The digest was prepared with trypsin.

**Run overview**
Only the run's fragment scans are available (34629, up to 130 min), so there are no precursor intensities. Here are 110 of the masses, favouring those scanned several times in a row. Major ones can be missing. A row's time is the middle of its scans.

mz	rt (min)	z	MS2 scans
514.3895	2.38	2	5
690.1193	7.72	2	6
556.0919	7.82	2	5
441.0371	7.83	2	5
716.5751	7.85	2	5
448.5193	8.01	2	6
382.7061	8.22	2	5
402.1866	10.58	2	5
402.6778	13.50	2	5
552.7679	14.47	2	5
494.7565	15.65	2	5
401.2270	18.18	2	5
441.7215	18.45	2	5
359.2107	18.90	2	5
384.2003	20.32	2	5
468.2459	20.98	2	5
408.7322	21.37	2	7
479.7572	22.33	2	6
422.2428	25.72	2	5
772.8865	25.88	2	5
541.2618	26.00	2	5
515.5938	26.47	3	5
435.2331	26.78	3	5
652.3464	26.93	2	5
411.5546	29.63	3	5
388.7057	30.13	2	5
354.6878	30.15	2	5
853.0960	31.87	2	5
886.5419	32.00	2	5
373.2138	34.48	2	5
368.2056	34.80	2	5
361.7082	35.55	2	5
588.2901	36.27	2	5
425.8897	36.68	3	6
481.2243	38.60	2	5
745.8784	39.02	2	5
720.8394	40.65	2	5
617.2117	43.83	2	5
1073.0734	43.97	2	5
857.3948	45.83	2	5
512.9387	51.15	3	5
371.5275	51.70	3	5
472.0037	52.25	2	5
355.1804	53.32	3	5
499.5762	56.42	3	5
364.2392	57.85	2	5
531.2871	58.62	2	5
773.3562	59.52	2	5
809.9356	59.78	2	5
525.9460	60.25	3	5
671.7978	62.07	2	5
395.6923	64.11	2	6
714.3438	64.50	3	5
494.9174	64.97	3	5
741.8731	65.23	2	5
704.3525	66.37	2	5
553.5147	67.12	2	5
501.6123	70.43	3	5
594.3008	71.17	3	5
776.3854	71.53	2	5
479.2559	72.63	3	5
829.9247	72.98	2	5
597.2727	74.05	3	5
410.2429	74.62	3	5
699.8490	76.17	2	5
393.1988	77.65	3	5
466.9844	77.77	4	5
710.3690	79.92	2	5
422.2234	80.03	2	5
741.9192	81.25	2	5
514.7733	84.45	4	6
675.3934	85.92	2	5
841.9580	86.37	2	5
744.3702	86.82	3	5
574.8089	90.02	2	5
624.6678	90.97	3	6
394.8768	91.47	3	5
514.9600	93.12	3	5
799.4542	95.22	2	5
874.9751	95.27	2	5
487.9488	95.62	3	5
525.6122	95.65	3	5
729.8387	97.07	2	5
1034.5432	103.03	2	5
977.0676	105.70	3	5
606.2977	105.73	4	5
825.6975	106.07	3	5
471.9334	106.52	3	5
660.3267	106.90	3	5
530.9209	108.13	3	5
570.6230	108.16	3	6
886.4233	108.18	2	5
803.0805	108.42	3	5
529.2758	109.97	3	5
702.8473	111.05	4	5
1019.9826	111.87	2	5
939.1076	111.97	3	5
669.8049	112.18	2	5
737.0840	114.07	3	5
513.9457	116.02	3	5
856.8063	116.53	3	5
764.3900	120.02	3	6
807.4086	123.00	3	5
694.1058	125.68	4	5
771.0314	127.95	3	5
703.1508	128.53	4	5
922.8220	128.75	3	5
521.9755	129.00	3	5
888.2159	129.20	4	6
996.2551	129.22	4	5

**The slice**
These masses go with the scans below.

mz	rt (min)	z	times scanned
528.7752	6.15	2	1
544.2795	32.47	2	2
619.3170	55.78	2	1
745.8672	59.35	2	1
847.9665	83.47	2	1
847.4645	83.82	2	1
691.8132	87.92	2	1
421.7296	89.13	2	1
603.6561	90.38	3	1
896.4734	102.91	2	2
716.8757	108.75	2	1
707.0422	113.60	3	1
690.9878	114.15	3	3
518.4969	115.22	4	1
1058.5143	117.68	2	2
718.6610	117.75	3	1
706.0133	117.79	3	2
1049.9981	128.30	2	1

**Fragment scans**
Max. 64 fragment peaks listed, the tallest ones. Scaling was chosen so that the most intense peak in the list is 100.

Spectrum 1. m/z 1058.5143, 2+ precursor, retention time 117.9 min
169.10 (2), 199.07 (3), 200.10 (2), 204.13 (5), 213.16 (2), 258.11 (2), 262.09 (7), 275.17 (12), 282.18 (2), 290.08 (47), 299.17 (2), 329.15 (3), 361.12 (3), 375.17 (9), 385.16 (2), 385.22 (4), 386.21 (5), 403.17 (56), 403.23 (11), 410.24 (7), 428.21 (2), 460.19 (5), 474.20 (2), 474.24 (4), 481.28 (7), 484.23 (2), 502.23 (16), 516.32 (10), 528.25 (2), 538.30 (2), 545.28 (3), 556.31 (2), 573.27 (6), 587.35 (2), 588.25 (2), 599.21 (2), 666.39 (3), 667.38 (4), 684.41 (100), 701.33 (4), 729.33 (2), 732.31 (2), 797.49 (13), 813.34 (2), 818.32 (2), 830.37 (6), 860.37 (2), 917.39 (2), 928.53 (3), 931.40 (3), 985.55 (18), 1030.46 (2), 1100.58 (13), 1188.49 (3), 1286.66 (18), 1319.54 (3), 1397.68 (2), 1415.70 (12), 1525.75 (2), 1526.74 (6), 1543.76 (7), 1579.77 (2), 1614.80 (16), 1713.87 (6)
Proposed peptide: C(cam)EIVAQEWDGMIPALQAGK (0.99)
Ions assigned:
684.41  y7
403.17  b3
290.08  b2
985.55  y10
1286.66  y12
1614.80  y15
502.23  b4
1100.58  y11
797.49  y8
1415.70  y13
275.17  y3
403.23  y4
516.32  y5
375.17  a3
1543.76  y14
262.09  a2
481.28  internal PALQA
410.24  internal PALQ
1526.74  y14-17
573.27  b5
830.37  b7
1713.87  y16
386.21  y4-17
204.13  y2
701.33  b6
667.38  y7-17
474.24  a4
385.22  y4-18
1319.54  b11
329.15  internal AQE
1188.49  b10
545.28  a5
928.53  y9
385.16  b3-18
200.10  internal AQ
587.35  y6
813.34  b7-17
282.18  internal IPA
258.11  internal QE
538.30  internal PALQAG
428.21  internal VAQE
169.10  internal PA
1525.75  y14-18
299.17  internal VAQ
213.16  internal IV
484.23  b4-18

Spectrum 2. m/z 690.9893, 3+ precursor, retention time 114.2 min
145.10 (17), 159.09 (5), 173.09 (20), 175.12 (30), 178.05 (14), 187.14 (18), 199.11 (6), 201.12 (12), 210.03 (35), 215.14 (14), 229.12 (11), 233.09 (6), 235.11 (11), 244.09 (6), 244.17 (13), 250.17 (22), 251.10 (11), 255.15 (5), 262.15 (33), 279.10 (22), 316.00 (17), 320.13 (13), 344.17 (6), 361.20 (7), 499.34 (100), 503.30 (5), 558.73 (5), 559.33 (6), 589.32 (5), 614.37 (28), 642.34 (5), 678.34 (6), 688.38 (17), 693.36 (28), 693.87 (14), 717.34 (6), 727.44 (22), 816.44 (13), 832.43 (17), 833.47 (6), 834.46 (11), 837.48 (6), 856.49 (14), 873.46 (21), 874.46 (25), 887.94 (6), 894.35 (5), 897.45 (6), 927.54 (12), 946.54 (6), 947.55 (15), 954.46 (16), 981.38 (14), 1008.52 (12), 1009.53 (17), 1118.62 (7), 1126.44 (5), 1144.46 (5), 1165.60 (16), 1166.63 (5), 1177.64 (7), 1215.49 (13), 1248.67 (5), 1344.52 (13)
Proposed peptide: YDEFMHASYAELDPVKR (0.99)
Ions assigned:
499.34  y4
175.12  y1
693.36  y12^2+
614.37  y5
250.17  y4^2+
727.44  y6
279.10  b2
832.43  y14^2+
954.46  y16^2+
856.49  y7
981.38  b8
1344.52  b11
1215.49  b10
201.12  internal LD-28
927.54  y8
251.10  a2
235.11  internal YA
229.12  internal LD
1177.64  y10
887.94  y15-18^2+
1126.44  b9-18
1248.67  y11
894.35  b7
1144.46  b9
589.32  y10^2+

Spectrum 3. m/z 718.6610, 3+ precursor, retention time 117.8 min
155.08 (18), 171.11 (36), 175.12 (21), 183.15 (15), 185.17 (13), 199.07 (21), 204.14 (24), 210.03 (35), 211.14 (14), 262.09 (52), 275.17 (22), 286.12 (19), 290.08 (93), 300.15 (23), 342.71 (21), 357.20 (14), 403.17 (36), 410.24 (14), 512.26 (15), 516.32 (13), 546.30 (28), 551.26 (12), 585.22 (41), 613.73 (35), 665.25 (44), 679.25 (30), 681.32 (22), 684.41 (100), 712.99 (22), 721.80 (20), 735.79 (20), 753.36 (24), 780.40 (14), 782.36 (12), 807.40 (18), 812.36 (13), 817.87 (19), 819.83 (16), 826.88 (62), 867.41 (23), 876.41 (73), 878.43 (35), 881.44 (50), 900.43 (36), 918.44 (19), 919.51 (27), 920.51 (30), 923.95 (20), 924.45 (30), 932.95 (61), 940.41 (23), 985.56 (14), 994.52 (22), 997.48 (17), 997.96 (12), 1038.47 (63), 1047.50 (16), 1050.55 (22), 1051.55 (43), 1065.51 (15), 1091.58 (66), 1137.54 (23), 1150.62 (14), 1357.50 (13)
Against scan 1, this peptide measures about 37.95 Da heavier. The peaks in common include scan 1's b2, b3, y2, y3, y5, y7 and y10. Moved by the same mass: scan 1's b11 to 1357.50.
Proposed peptide: C(cam)EIVAQEWDGMIPALQAGK plus a calcium ion in place of two protons (+37.947 Da), site not determined (0.90)
Ions assigned:
684.41  y7
290.08  b2
876.41  y16^2+
826.88  y15^2+
932.95  y17^2+
262.09  a2
403.17  b3
171.11  internal VA
924.45  y17-17^2+
204.14  y2
867.41  y16-18^2+
275.17  y3
712.99  precursor-17^3+
342.71  y7^2+
923.95  y17-18^2+
817.87  y15-18^2+
997.48  y18^2+
183.15  internal IP-28
211.14  internal IP
985.56  y10
1357.50  b11
812.36  b7-18
516.32  y5
782.36  y14-18^2+

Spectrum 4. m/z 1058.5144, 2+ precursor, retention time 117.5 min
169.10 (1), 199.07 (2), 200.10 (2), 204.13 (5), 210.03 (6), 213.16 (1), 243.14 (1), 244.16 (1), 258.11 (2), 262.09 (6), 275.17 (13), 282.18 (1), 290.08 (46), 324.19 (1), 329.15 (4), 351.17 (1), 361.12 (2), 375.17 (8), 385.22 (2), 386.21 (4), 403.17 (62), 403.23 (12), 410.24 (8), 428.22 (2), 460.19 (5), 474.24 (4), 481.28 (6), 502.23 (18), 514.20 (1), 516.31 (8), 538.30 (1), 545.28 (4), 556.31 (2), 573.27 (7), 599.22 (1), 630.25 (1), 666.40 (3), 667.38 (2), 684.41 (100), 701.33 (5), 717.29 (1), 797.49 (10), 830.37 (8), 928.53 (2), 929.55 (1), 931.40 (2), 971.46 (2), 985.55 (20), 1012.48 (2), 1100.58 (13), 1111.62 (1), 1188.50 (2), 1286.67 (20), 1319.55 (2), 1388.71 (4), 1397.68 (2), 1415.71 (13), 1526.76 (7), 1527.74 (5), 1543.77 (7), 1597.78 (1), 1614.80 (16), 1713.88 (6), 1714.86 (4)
The same precursor as scan 1 and at about the same time. The peaks in common include that scan's y9, y10, y11, y12, y13, y14, y15 and y16.
Proposed peptide: C(cam)EIVAQEWDGMIPALQAGK (0.99)
Ions assigned:
684.41  y7
403.17  b3
290.08  b2
985.55  y10
1286.67  y12
502.23  b4
1614.80  y15
1100.58  y11
1415.71  y13
275.17  y3
403.23  y4
797.49  y8
516.31  y5
375.17  a3
410.24  internal PALQ
830.37  b7
573.27  b5
1543.77  y14
481.28  internal PALQA
262.09  a2
1713.88  y16
701.33  b6
204.13  y2
474.24  a4
386.21  y4-17
545.28  a5
329.15  internal AQE
667.38  y7-17
200.10  internal AQ
258.11  internal QE
385.22  y4-18
1188.50  b10
1319.55  b11
1397.68  y13-18
928.53  y9
428.22  internal VAQE
1597.78  y15-17
538.30  internal PALQAG
213.16  internal IV
282.18  internal IPA
169.10  internal PA
243.14  internal EI

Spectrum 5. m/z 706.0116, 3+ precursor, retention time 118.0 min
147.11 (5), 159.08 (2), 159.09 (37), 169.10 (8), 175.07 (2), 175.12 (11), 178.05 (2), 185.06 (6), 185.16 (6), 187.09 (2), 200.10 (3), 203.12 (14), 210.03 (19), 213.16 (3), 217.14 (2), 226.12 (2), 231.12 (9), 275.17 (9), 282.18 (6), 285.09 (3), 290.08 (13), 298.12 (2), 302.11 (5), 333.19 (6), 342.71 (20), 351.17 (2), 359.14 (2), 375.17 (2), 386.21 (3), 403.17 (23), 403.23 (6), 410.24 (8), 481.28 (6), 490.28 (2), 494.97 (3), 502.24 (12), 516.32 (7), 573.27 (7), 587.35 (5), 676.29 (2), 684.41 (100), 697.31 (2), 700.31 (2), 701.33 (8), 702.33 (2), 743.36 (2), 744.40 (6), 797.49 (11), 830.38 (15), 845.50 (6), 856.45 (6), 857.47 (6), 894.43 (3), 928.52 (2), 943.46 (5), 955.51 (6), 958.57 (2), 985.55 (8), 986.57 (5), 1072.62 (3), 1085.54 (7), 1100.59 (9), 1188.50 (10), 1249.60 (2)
Same neutral mass as scan 1, at another charge and at about the same time. Shared peaks include that scan's y4, y5, y6, y7, y8, y9, y10 and y11.
Proposed peptide: C(cam)EIVAQEWDGMIPALQAGK (0.99)
Ions assigned:
684.41  y7
159.09  immonium W
403.17  b3
342.71  y7^2+
830.38  b7
290.08  b2
502.24  b4
797.49  y8
1188.50  b10
1100.59  y11
275.17  y3
410.24  internal PALQ
985.55  y10
169.10  internal PA
701.33  b6
573.27  b5
516.32  y5
403.23  y4
481.28  internal PALQA
282.18  internal IPA
185.16  internal IV-28
587.35  y6
302.11  internal WD
147.11  y1
213.16  internal IV
386.21  y4-17
200.10  internal AQ
359.14  internal WDG
375.17  a3
928.52  y9

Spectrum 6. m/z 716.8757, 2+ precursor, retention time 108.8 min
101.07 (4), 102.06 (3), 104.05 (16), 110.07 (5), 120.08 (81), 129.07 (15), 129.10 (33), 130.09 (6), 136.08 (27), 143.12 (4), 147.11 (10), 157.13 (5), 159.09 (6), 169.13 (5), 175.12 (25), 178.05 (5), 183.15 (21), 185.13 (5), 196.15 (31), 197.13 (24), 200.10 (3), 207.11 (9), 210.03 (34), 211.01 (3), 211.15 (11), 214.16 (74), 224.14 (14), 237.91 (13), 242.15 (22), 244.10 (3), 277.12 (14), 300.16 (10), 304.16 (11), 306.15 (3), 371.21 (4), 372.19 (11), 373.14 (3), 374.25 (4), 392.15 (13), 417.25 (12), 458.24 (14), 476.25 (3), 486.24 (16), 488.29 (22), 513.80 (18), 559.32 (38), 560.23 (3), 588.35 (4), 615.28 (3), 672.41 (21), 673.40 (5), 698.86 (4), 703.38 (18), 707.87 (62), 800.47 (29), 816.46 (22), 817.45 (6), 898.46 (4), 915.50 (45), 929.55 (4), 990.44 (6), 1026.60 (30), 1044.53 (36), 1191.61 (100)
Proposed peptide: QIFEDQLAALER (0.99)
Ions assigned:
1191.61  y10
120.08  immonium F
214.16  a2
707.87  precursor-18^2+
915.50  y8
559.32  y5
1044.53  y9
800.47  y7
175.12  y1
242.15  b2
488.29  y4
672.41  y6
224.14  b2-18
277.12  internal FE
392.15  internal FED
417.25  y3
372.19  b3-17
304.16  y2
157.13  internal LA-28
185.13  internal LA
898.46  y8-17
101.07  a1
371.21  b3-18
615.28  b5-18
244.10  internal DQ
102.06  immonium E
Probable co-eluting peptide: DDKNSPIYGMPILDVDKAR (3+), giving y3 374.25, b5 560.23, y5 588.35, y7 816.46, y8 929.55, y9 1026.60

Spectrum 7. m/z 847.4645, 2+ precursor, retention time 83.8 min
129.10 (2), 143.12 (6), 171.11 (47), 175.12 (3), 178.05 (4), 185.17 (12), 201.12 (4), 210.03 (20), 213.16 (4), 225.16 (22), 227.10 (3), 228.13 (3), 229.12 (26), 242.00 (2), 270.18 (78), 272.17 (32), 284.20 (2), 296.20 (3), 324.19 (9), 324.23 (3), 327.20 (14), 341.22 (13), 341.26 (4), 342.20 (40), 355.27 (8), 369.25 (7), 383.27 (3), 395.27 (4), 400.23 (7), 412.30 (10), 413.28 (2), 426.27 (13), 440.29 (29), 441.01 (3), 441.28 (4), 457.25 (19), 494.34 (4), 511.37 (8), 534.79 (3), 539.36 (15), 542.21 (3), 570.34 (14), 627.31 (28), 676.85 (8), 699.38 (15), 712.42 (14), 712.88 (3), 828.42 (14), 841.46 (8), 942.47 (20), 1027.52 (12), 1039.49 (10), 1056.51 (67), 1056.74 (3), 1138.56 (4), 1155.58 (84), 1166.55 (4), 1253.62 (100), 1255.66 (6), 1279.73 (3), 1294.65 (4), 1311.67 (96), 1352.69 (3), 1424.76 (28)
Proposed peptide: VAVIGVVNNEELGQPR (0.99)
Ions assigned:
1311.67  y12
1155.58  y10
270.18  b3
1056.51  y9
171.11  b2
272.17  y2
440.29  b5
1424.76  y13
942.47  y8
457.25  y4
539.36  b6
699.38  y6
570.34  y5
828.42  y7
341.22  internal AVIG
185.17  internal VI-28
412.30  a5
1039.49  y9-17
511.37  a6
355.27  a4
369.25  internal VIGV
400.23  y3
143.12  a2
1138.56  y10-17
213.16  internal VI
1294.65  y12-17
175.12  y1
712.88  y13^2+
383.27  b4
284.20  internal AVI

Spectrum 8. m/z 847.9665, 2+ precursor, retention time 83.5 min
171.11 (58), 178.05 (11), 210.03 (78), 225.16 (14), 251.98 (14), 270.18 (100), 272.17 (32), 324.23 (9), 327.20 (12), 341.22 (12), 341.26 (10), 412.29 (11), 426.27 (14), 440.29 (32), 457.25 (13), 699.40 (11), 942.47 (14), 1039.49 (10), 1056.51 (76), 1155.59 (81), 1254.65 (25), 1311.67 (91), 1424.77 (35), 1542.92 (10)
Proposed peptide: VAVIGVVNNEELGQPR isolated at M+1 (0.99)
Ions assigned:
270.18  b3
1311.67  y12
1155.59  y10
1056.51  y9
171.11  b2
1424.77  y13
272.17  y2
440.29  b5
1254.65  y11
942.47  y8
457.25  y4
341.22  internal AVIG
412.29  a5
1039.49  y9-17

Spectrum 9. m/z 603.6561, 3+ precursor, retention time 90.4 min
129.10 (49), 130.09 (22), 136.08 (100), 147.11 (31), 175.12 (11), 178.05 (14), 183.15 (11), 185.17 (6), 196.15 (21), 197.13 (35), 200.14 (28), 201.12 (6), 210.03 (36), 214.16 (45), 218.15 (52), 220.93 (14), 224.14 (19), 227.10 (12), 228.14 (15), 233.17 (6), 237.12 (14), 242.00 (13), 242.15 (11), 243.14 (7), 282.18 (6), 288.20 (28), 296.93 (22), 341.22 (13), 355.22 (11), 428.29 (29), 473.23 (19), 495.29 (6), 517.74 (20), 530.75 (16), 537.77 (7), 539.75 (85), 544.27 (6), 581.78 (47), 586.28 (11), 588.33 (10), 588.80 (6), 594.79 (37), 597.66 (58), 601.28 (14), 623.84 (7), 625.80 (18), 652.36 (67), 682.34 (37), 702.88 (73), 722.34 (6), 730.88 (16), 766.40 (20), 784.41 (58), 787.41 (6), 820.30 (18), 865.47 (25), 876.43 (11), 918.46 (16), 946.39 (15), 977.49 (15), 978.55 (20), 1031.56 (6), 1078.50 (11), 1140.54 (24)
Proposed peptide: QLYTGAAERDYLPIAK (0.99)
Ions assigned:
136.08  immonium Y
702.88  y13^2+
652.36  y12^2+
597.66  precursor-18^3+
784.41  y14^2+
218.15  y2
129.10  y1-18
214.16  a2
682.34  b12-18^2+
147.11  y1
428.29  y4
200.14  y2-18
130.09  y1-17
224.14  b2-18
625.80  b11-18^2+
730.88  b13-18^2+
242.15  b2
588.33  y10^2+
623.84  y11^2+
787.41  b14-18^2+
201.12  y2-17
282.18  internal PIA
544.27  b10-18^2+

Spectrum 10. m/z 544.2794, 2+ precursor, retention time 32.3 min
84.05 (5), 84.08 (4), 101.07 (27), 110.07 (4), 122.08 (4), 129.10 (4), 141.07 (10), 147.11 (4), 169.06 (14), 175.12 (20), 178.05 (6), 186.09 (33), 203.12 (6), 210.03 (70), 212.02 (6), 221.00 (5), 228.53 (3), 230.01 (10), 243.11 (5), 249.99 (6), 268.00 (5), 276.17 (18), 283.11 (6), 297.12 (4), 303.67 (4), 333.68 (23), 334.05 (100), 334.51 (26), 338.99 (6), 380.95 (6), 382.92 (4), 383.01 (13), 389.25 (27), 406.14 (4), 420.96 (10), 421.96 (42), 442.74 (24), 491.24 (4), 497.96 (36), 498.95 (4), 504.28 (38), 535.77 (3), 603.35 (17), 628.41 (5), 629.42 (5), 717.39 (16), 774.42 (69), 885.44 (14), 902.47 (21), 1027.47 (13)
Proposed peptide: ANQGNVDITR (0.99)
Ions assigned:
774.42  y7
504.28  y4
186.09  b2
389.25  y3
101.07  immonium Q
442.74  y8-18^2+
902.47  y8
175.12  y1
276.17  y2
603.35  y5
717.39  y6
885.44  y8-17
169.06  b2-17
84.05  immonium Q-17
297.12  b3-17
535.77  precursor-17^2+

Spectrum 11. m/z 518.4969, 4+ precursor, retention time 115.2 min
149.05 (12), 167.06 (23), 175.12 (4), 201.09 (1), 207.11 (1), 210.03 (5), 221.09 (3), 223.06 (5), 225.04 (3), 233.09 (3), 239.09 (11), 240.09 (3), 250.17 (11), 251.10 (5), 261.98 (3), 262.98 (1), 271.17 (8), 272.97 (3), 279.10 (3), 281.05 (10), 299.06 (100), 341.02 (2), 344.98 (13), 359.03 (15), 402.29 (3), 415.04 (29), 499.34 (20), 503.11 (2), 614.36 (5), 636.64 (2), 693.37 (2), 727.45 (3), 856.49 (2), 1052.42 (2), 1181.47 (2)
The same neutral mass as scan 2, at another charge. Recurring here: that scan's b2, y1, y4, y4^2+, y5, y6, y7 and y12^2+.
Proposed peptide: YDEFMHASYAELDPVKR (0.99)
Ions assigned:
499.34  y4
250.17  y4^2+
251.10  a2
614.36  y5
175.12  y1
402.29  y3
279.10  b2
727.45  y6
856.49  y7
693.37  y12^2+
636.64  y16^3+

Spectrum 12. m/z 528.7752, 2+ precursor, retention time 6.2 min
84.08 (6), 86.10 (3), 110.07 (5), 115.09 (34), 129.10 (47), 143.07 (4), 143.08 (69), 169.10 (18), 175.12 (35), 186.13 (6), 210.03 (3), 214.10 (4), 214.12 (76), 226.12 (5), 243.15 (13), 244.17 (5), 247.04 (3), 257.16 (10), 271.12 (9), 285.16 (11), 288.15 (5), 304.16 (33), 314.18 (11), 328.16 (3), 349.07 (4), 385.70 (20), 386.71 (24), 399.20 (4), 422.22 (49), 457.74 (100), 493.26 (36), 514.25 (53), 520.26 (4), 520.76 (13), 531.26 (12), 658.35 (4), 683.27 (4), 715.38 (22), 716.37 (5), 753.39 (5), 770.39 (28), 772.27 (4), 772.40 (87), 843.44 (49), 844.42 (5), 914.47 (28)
Proposed peptide: AAAAGGKPEER (0.99)
Ions assigned:
457.74  y9^2+
772.40  y7
214.12  b3
143.08  b2
422.22  y8^2+
843.44  y8
493.26  y10^2+
175.12  y1
115.09  a2
304.16  y2
914.47  y9
386.71  y7^2+
715.38  y6
243.15  internal GGK
285.16  b4
314.18  internal AGGK
257.16  a4
186.13  a3
84.08  immonium K-17
753.39  b9
520.26  precursor-17^2+
399.20  b6
658.35  y5

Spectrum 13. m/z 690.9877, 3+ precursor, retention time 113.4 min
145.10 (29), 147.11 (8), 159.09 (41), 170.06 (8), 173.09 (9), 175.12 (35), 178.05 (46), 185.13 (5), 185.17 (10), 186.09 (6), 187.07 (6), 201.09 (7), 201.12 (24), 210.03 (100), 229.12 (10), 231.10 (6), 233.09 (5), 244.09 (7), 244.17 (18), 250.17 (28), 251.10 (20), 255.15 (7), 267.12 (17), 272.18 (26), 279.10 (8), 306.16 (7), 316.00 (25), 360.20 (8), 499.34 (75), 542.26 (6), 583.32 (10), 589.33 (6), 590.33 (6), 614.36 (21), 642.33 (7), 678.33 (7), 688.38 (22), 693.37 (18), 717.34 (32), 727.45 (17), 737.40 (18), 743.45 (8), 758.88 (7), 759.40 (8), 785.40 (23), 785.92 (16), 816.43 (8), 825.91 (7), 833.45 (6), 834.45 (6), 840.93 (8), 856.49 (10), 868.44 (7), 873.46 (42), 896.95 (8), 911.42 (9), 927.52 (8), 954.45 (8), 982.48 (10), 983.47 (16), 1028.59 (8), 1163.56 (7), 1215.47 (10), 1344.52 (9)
Same precursor as scan 2. Recurring here: scan 2's y4^2+, y5, y6, y7, y8, y10^2+, y12^2+ and y16^2+.
Proposed peptide: YDEFMHASYAELDPVKR (0.90)
Ions assigned:
499.34  y4
175.12  y1
250.17  y4^2+
614.36  y5
251.10  a2
693.37  y12^2+
727.45  y6
1215.47  b10
856.49  y7
1344.52  b11
954.45  y16^2+
896.95  y15^2+
279.10  b2
927.52  y8
758.88  y13^2+
589.33  y10^2+

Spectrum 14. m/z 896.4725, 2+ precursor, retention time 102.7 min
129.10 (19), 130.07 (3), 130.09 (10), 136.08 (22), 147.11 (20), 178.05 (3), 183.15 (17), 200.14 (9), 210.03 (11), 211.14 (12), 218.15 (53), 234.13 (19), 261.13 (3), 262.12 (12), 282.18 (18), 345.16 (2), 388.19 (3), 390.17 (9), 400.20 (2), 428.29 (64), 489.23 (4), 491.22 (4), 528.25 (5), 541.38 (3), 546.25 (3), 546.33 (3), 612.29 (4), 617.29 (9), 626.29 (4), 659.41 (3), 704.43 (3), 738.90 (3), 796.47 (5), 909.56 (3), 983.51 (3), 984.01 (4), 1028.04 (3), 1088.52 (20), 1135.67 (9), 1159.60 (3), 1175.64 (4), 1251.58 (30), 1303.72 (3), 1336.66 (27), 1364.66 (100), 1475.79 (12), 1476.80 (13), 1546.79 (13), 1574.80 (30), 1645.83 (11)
Relative to scan 9, the neutral mass is about 17.02 Da lighter. The peaks in common include scan 9's y1, y2 and y4.
Proposed peptide: (pyro)-QLYTGAAERDYLPIAK (0.90)
Ions assigned:
1364.66  b12
428.29  y4
218.15  y2
1251.58  b11
1574.80  b14
1336.66  a12
136.08  immonium Y
147.11  y1
1088.52  b10
129.10  y1-18
282.18  internal PIA
183.15  internal LP-28
1546.79  a14
211.14  internal LP
1645.83  b15
130.09  y1-17
200.14  y2-18
617.29  b6
528.25  b5-18
626.29  b11^2+
489.23  b4
1175.64  y10
388.19  b3
704.43  y6
1303.72  y12
541.38  y5
546.25  b5
Probable co-eluting peptide: NFTGVDSPYETPENPEIHLQTLGK (3+), giving b2 262.12, y5 546.33, y6 659.41, y8 909.56, y13 1475.79

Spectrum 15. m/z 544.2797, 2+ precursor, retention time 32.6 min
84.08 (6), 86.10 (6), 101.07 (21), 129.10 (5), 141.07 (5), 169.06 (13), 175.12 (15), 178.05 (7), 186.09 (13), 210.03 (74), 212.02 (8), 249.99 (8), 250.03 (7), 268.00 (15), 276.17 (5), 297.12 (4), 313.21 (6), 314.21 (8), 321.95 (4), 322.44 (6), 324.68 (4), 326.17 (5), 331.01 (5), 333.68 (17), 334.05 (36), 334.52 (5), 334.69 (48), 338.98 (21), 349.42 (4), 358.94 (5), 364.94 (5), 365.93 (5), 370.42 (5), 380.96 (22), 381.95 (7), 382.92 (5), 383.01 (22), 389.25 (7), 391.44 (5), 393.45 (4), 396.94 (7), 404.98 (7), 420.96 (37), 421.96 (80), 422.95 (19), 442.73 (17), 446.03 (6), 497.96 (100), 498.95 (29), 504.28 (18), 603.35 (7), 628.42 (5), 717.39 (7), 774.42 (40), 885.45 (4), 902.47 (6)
Same precursor as scan 10 and at about the same time. Shared peaks include scan 10's y1, y2, y3, y4, y5, y6, y7 and y8.
Proposed peptide: ANQGNVDITR (0.99)
Ions assigned:
774.42  y7
101.07  immonium Q
504.28  y4
442.73  y8-18^2+
175.12  y1
169.06  b2-17
186.09  b2
603.35  y5
389.25  y3
717.39  y6
86.10  immonium L/I
902.47  y8
276.17  y2
885.45  y8-17
297.12  b3-17

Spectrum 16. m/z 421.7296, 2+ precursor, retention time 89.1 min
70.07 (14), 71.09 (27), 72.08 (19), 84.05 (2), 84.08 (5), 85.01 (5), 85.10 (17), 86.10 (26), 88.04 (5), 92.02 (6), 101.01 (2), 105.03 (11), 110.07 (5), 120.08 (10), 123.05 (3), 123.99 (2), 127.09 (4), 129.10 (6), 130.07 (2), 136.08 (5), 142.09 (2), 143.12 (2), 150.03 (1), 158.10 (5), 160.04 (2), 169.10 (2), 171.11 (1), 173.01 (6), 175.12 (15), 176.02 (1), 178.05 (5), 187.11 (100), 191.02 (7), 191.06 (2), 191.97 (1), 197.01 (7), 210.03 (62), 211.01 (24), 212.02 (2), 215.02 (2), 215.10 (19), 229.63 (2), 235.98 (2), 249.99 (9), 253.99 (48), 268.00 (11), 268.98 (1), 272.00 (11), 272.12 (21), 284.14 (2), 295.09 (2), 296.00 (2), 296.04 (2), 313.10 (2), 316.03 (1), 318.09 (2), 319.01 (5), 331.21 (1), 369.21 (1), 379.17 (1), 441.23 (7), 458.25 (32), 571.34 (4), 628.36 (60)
Proposed peptide: DVGLPWR (0.90)
Ions assigned:
187.11  a2
628.36  y5
458.25  y3
86.10  immonium L/I
272.12  b3
215.10  b2
72.08  immonium V
175.12  y1
70.07  immonium P
441.23  y3-17
88.04  a1
571.34  y4
143.12  internal GL-28
284.14  internal PW
171.11  internal GL

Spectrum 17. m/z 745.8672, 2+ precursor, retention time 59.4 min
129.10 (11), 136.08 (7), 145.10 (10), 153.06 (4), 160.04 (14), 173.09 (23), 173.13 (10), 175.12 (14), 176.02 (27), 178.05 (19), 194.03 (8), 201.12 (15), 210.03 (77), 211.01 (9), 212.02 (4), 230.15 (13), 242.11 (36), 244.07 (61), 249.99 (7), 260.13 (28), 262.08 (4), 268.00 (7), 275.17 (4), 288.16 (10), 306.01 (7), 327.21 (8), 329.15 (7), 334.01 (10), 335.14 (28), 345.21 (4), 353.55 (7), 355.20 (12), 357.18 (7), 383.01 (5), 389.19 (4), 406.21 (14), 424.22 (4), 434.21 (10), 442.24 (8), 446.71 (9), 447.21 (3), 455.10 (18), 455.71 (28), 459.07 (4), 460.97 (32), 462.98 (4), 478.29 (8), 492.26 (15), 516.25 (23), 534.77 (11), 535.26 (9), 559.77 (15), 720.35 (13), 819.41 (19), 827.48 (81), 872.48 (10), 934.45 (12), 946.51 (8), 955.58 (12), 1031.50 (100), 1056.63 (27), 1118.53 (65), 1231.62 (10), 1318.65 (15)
Proposed peptide: TASISPDVNNPGYR (0.90); alternatively TASLSPDVNNPGYR (0.10)
I/L variants: identical fragment masses.
Ions assigned, taking the likeliest candidate:
1031.50  y9
1118.53  y10
242.11  b3-18
260.13  b3
516.25  y9^2+
173.09  b2
819.41  y7
492.26  y4
1318.65  y12
559.77  y10^2+
175.12  y1
720.35  y6
355.20  b4-18
934.45  y8
145.10  a2
1231.62  y11
288.16  internal SIS
442.24  b5-18
329.15  internal DVN
136.08  immonium Y

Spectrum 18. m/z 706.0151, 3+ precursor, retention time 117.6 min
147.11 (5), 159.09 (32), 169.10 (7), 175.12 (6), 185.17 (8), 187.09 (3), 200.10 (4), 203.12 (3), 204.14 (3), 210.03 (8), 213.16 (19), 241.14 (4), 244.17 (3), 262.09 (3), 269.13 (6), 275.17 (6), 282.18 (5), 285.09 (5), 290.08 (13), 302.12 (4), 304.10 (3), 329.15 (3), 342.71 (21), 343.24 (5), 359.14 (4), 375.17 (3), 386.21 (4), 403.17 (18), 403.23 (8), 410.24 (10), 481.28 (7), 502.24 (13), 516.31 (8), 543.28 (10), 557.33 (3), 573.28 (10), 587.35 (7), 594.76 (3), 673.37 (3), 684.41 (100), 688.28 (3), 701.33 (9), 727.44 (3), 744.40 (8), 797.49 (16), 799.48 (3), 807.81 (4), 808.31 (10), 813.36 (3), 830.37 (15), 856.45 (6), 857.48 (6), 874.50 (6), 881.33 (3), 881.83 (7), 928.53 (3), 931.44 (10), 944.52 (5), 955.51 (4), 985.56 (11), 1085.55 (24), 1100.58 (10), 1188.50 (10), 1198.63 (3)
Same neutral mass as scan 4, in a different charge state and at about the same time. The peaks in common include scan 4's y3, y4, y5, y7, y8, y9, y10 and y11.
Proposed peptide: C(cam)EIVAQEWDGMIPALQAGK (0.99)
Ions assigned:
684.41  y7
159.09  immonium W
342.71  y7^2+
213.16  internal IV
403.17  b3
797.49  y8
830.37  b7
290.08  b2
502.24  b4
985.56  y10
1100.58  y11
1188.50  b10
573.28  b5
410.24  internal PALQ
701.33  b6
516.31  y5
403.23  y4
185.17  internal IV-28
481.28  internal PALQA
587.35  y6
169.10  internal PA
275.17  y3
282.18  internal IPA
147.11  y1
302.12  internal WD
386.21  y4-17
200.10  internal AQ
359.14  internal WDG
813.36  b7-17
204.14  y2
262.09  a2
304.10  internal DGM
928.53  y9
375.17  a3
329.15  internal AQE

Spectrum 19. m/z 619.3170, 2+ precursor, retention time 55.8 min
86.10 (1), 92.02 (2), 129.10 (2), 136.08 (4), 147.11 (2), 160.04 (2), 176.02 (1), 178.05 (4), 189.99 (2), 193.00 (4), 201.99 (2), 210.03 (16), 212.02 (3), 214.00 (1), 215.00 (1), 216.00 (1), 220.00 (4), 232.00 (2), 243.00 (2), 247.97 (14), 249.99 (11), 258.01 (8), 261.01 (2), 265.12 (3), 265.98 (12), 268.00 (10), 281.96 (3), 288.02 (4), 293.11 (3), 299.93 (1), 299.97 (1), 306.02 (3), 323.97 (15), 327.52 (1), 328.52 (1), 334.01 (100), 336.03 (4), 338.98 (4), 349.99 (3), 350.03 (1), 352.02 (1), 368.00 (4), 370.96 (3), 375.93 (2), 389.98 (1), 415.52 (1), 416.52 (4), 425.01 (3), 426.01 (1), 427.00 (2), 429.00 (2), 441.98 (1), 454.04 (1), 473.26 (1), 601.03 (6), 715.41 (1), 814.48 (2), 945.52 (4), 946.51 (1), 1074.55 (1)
Proposed peptide: YEMVVRPSEK (0.90)
Ions assigned:
136.08  immonium Y
945.52  y8
293.11  b2
265.12  a2
129.10  y1-18
147.11  y1
814.48  y7
473.26  y8^2+
715.41  y6

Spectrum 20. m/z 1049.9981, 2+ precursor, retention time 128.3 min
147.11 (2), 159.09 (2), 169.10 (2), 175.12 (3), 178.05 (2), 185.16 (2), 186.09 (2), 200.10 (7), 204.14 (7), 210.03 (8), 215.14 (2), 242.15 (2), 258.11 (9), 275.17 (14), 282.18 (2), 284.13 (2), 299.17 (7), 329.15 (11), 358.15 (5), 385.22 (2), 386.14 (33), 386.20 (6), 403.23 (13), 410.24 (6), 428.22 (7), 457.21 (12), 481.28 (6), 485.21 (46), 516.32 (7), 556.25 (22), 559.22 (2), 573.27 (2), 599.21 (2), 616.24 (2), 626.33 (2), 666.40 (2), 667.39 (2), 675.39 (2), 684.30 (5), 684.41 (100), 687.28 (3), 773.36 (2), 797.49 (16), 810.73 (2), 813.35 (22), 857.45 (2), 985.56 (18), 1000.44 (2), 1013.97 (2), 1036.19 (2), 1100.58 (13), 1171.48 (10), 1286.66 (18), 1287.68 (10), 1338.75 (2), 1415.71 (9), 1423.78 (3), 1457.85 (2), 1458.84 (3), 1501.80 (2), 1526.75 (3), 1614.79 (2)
Against scan 5, this peptide measures about 17.03 Da lighter. Shared peaks include that scan's y1, y3, y4, y5, y7, y8, y10 and y11. Shifted by that mass: that scan's b3 to 386.14, b4 to 485.21, b5 to 556.25, b6 to 684.30, b7 to 813.35.
Proposed peptide: C(pyrocam)EIVAQEWDGMIPALQAGK (0.70); alternatively another sequence or form (0.30)
Ions assigned:
684.41  y7
485.21  b4
386.14  b3
813.35  b7
556.25  b5
985.56  y10
1286.66  y12
797.49  y8
275.17  y3
1100.58  y11
403.23  y4
457.21  a4
329.15  internal AQE
1171.48  b10
1415.71  y13
258.11  internal QE
428.22  internal VAQE
204.14  y2
516.32  y5
200.10  internal AQ
299.17  internal VAQ
410.24  internal PALQ
481.28  internal PALQA
386.20  y4-17
684.30  b6
358.15  a3
1526.75  y14-17
1614.79  y15
385.22  y4-18
159.09  immonium W
857.45  y16^2+
147.11  y1
169.10  internal PA
667.39  y7-17
559.22  internal QEWD

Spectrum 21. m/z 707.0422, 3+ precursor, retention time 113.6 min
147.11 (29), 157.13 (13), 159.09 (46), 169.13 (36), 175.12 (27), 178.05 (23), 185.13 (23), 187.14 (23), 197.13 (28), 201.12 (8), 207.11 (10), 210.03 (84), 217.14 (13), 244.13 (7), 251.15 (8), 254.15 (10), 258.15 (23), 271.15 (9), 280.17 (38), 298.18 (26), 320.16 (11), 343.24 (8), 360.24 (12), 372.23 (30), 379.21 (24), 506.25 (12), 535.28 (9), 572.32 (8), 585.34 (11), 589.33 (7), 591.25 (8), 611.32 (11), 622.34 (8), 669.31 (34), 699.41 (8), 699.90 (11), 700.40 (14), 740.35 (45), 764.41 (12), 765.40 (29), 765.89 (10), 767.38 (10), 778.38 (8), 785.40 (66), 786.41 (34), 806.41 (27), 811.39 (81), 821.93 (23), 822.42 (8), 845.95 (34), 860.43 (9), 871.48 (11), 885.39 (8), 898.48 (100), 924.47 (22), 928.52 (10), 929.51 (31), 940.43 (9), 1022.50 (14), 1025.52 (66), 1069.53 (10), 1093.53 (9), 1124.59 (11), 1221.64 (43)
Proposed peptide: LHQVSGYLPVTLAAYEETK (0.90); alternatively LHQVSGYLPVTIAAYEETK (0.10)
I/L variants: identical fragment masses.
Ions assigned, taking the likeliest candidate:
898.48  b8
811.39  y7
1025.52  y9
785.40  b7
740.35  y6
1221.64  y11
280.17  internal PVT-18
669.31  y5
147.11  y1
298.18  internal PVT
379.21  b3
924.47  y8
506.25  y4
1124.59  y10
611.32  y11^2+
767.38  b7-18
622.34  b6
251.15  b2
244.13  internal VSG
589.33  b11-18^2+

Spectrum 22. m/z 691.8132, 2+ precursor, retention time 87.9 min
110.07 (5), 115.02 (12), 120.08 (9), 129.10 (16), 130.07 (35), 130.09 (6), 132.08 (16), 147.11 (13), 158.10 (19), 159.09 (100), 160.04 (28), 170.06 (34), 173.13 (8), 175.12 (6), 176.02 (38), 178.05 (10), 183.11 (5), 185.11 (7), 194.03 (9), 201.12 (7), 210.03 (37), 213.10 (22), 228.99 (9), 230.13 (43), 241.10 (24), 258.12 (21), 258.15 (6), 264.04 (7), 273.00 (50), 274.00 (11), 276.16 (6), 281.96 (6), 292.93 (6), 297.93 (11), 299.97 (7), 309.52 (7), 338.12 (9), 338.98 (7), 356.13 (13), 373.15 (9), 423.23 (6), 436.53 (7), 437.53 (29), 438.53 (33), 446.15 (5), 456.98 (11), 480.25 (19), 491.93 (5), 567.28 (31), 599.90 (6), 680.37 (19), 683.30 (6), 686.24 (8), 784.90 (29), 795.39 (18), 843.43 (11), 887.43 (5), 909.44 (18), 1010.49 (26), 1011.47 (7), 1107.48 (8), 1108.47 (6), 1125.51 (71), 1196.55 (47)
Proposed peptide: WADTNDLSGFEK (0.99)
Ions assigned:
159.09  immonium W
1125.51  y10
1196.55  y11
230.13  a2
567.28  y5
1010.49  y9
258.12  b2
680.37  y6
480.25  y4
909.44  y8
795.39  y7
129.10  y1-18
147.11  y1
120.08  immonium F
373.15  b3
173.13  internal LS-28
1107.48  b10
686.24  b6-17
201.12  internal LS
423.23  y3
276.16  y2
258.15  y2-18
683.30  precursor-17^2+
130.09  y1-17
446.15  internal DTND
183.11  internal LS-18

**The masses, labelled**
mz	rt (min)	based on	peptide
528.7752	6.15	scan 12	AAAAGGKPEER
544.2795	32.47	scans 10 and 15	ANQGNVDITR
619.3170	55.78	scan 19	YEMVVRPSEK
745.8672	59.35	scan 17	TASISPDVNNPGYR
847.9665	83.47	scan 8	VAVIGVVNNEELGQPR isolated at M+1
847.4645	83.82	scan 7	VAVIGVVNNEELGQPR
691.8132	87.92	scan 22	WADTNDLSGFEK
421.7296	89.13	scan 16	DVGLPWR
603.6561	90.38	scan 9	QLYTGAAERDYLPIAK
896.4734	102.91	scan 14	(pyro)-QLYTGAAERDYLPIAK
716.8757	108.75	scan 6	QIFEDQLAALER
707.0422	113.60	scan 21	LHQVSGYLPVTLAAYEETK
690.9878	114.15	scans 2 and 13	YDEFMHASYAELDPVKR
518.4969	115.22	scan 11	YDEFMHASYAELDPVKR
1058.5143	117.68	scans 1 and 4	C(cam)EIVAQEWDGMIPALQAGK
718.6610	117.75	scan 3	C(cam)EIVAQEWDGMIPALQAGK with a calcium ion in place of two protons (+37.947 Da) (unlocalised)
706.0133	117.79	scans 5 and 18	C(cam)EIVAQEWDGMIPALQAGK
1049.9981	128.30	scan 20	C(pyrocam)EIVAQEWDGMIPALQAGK (uncertain)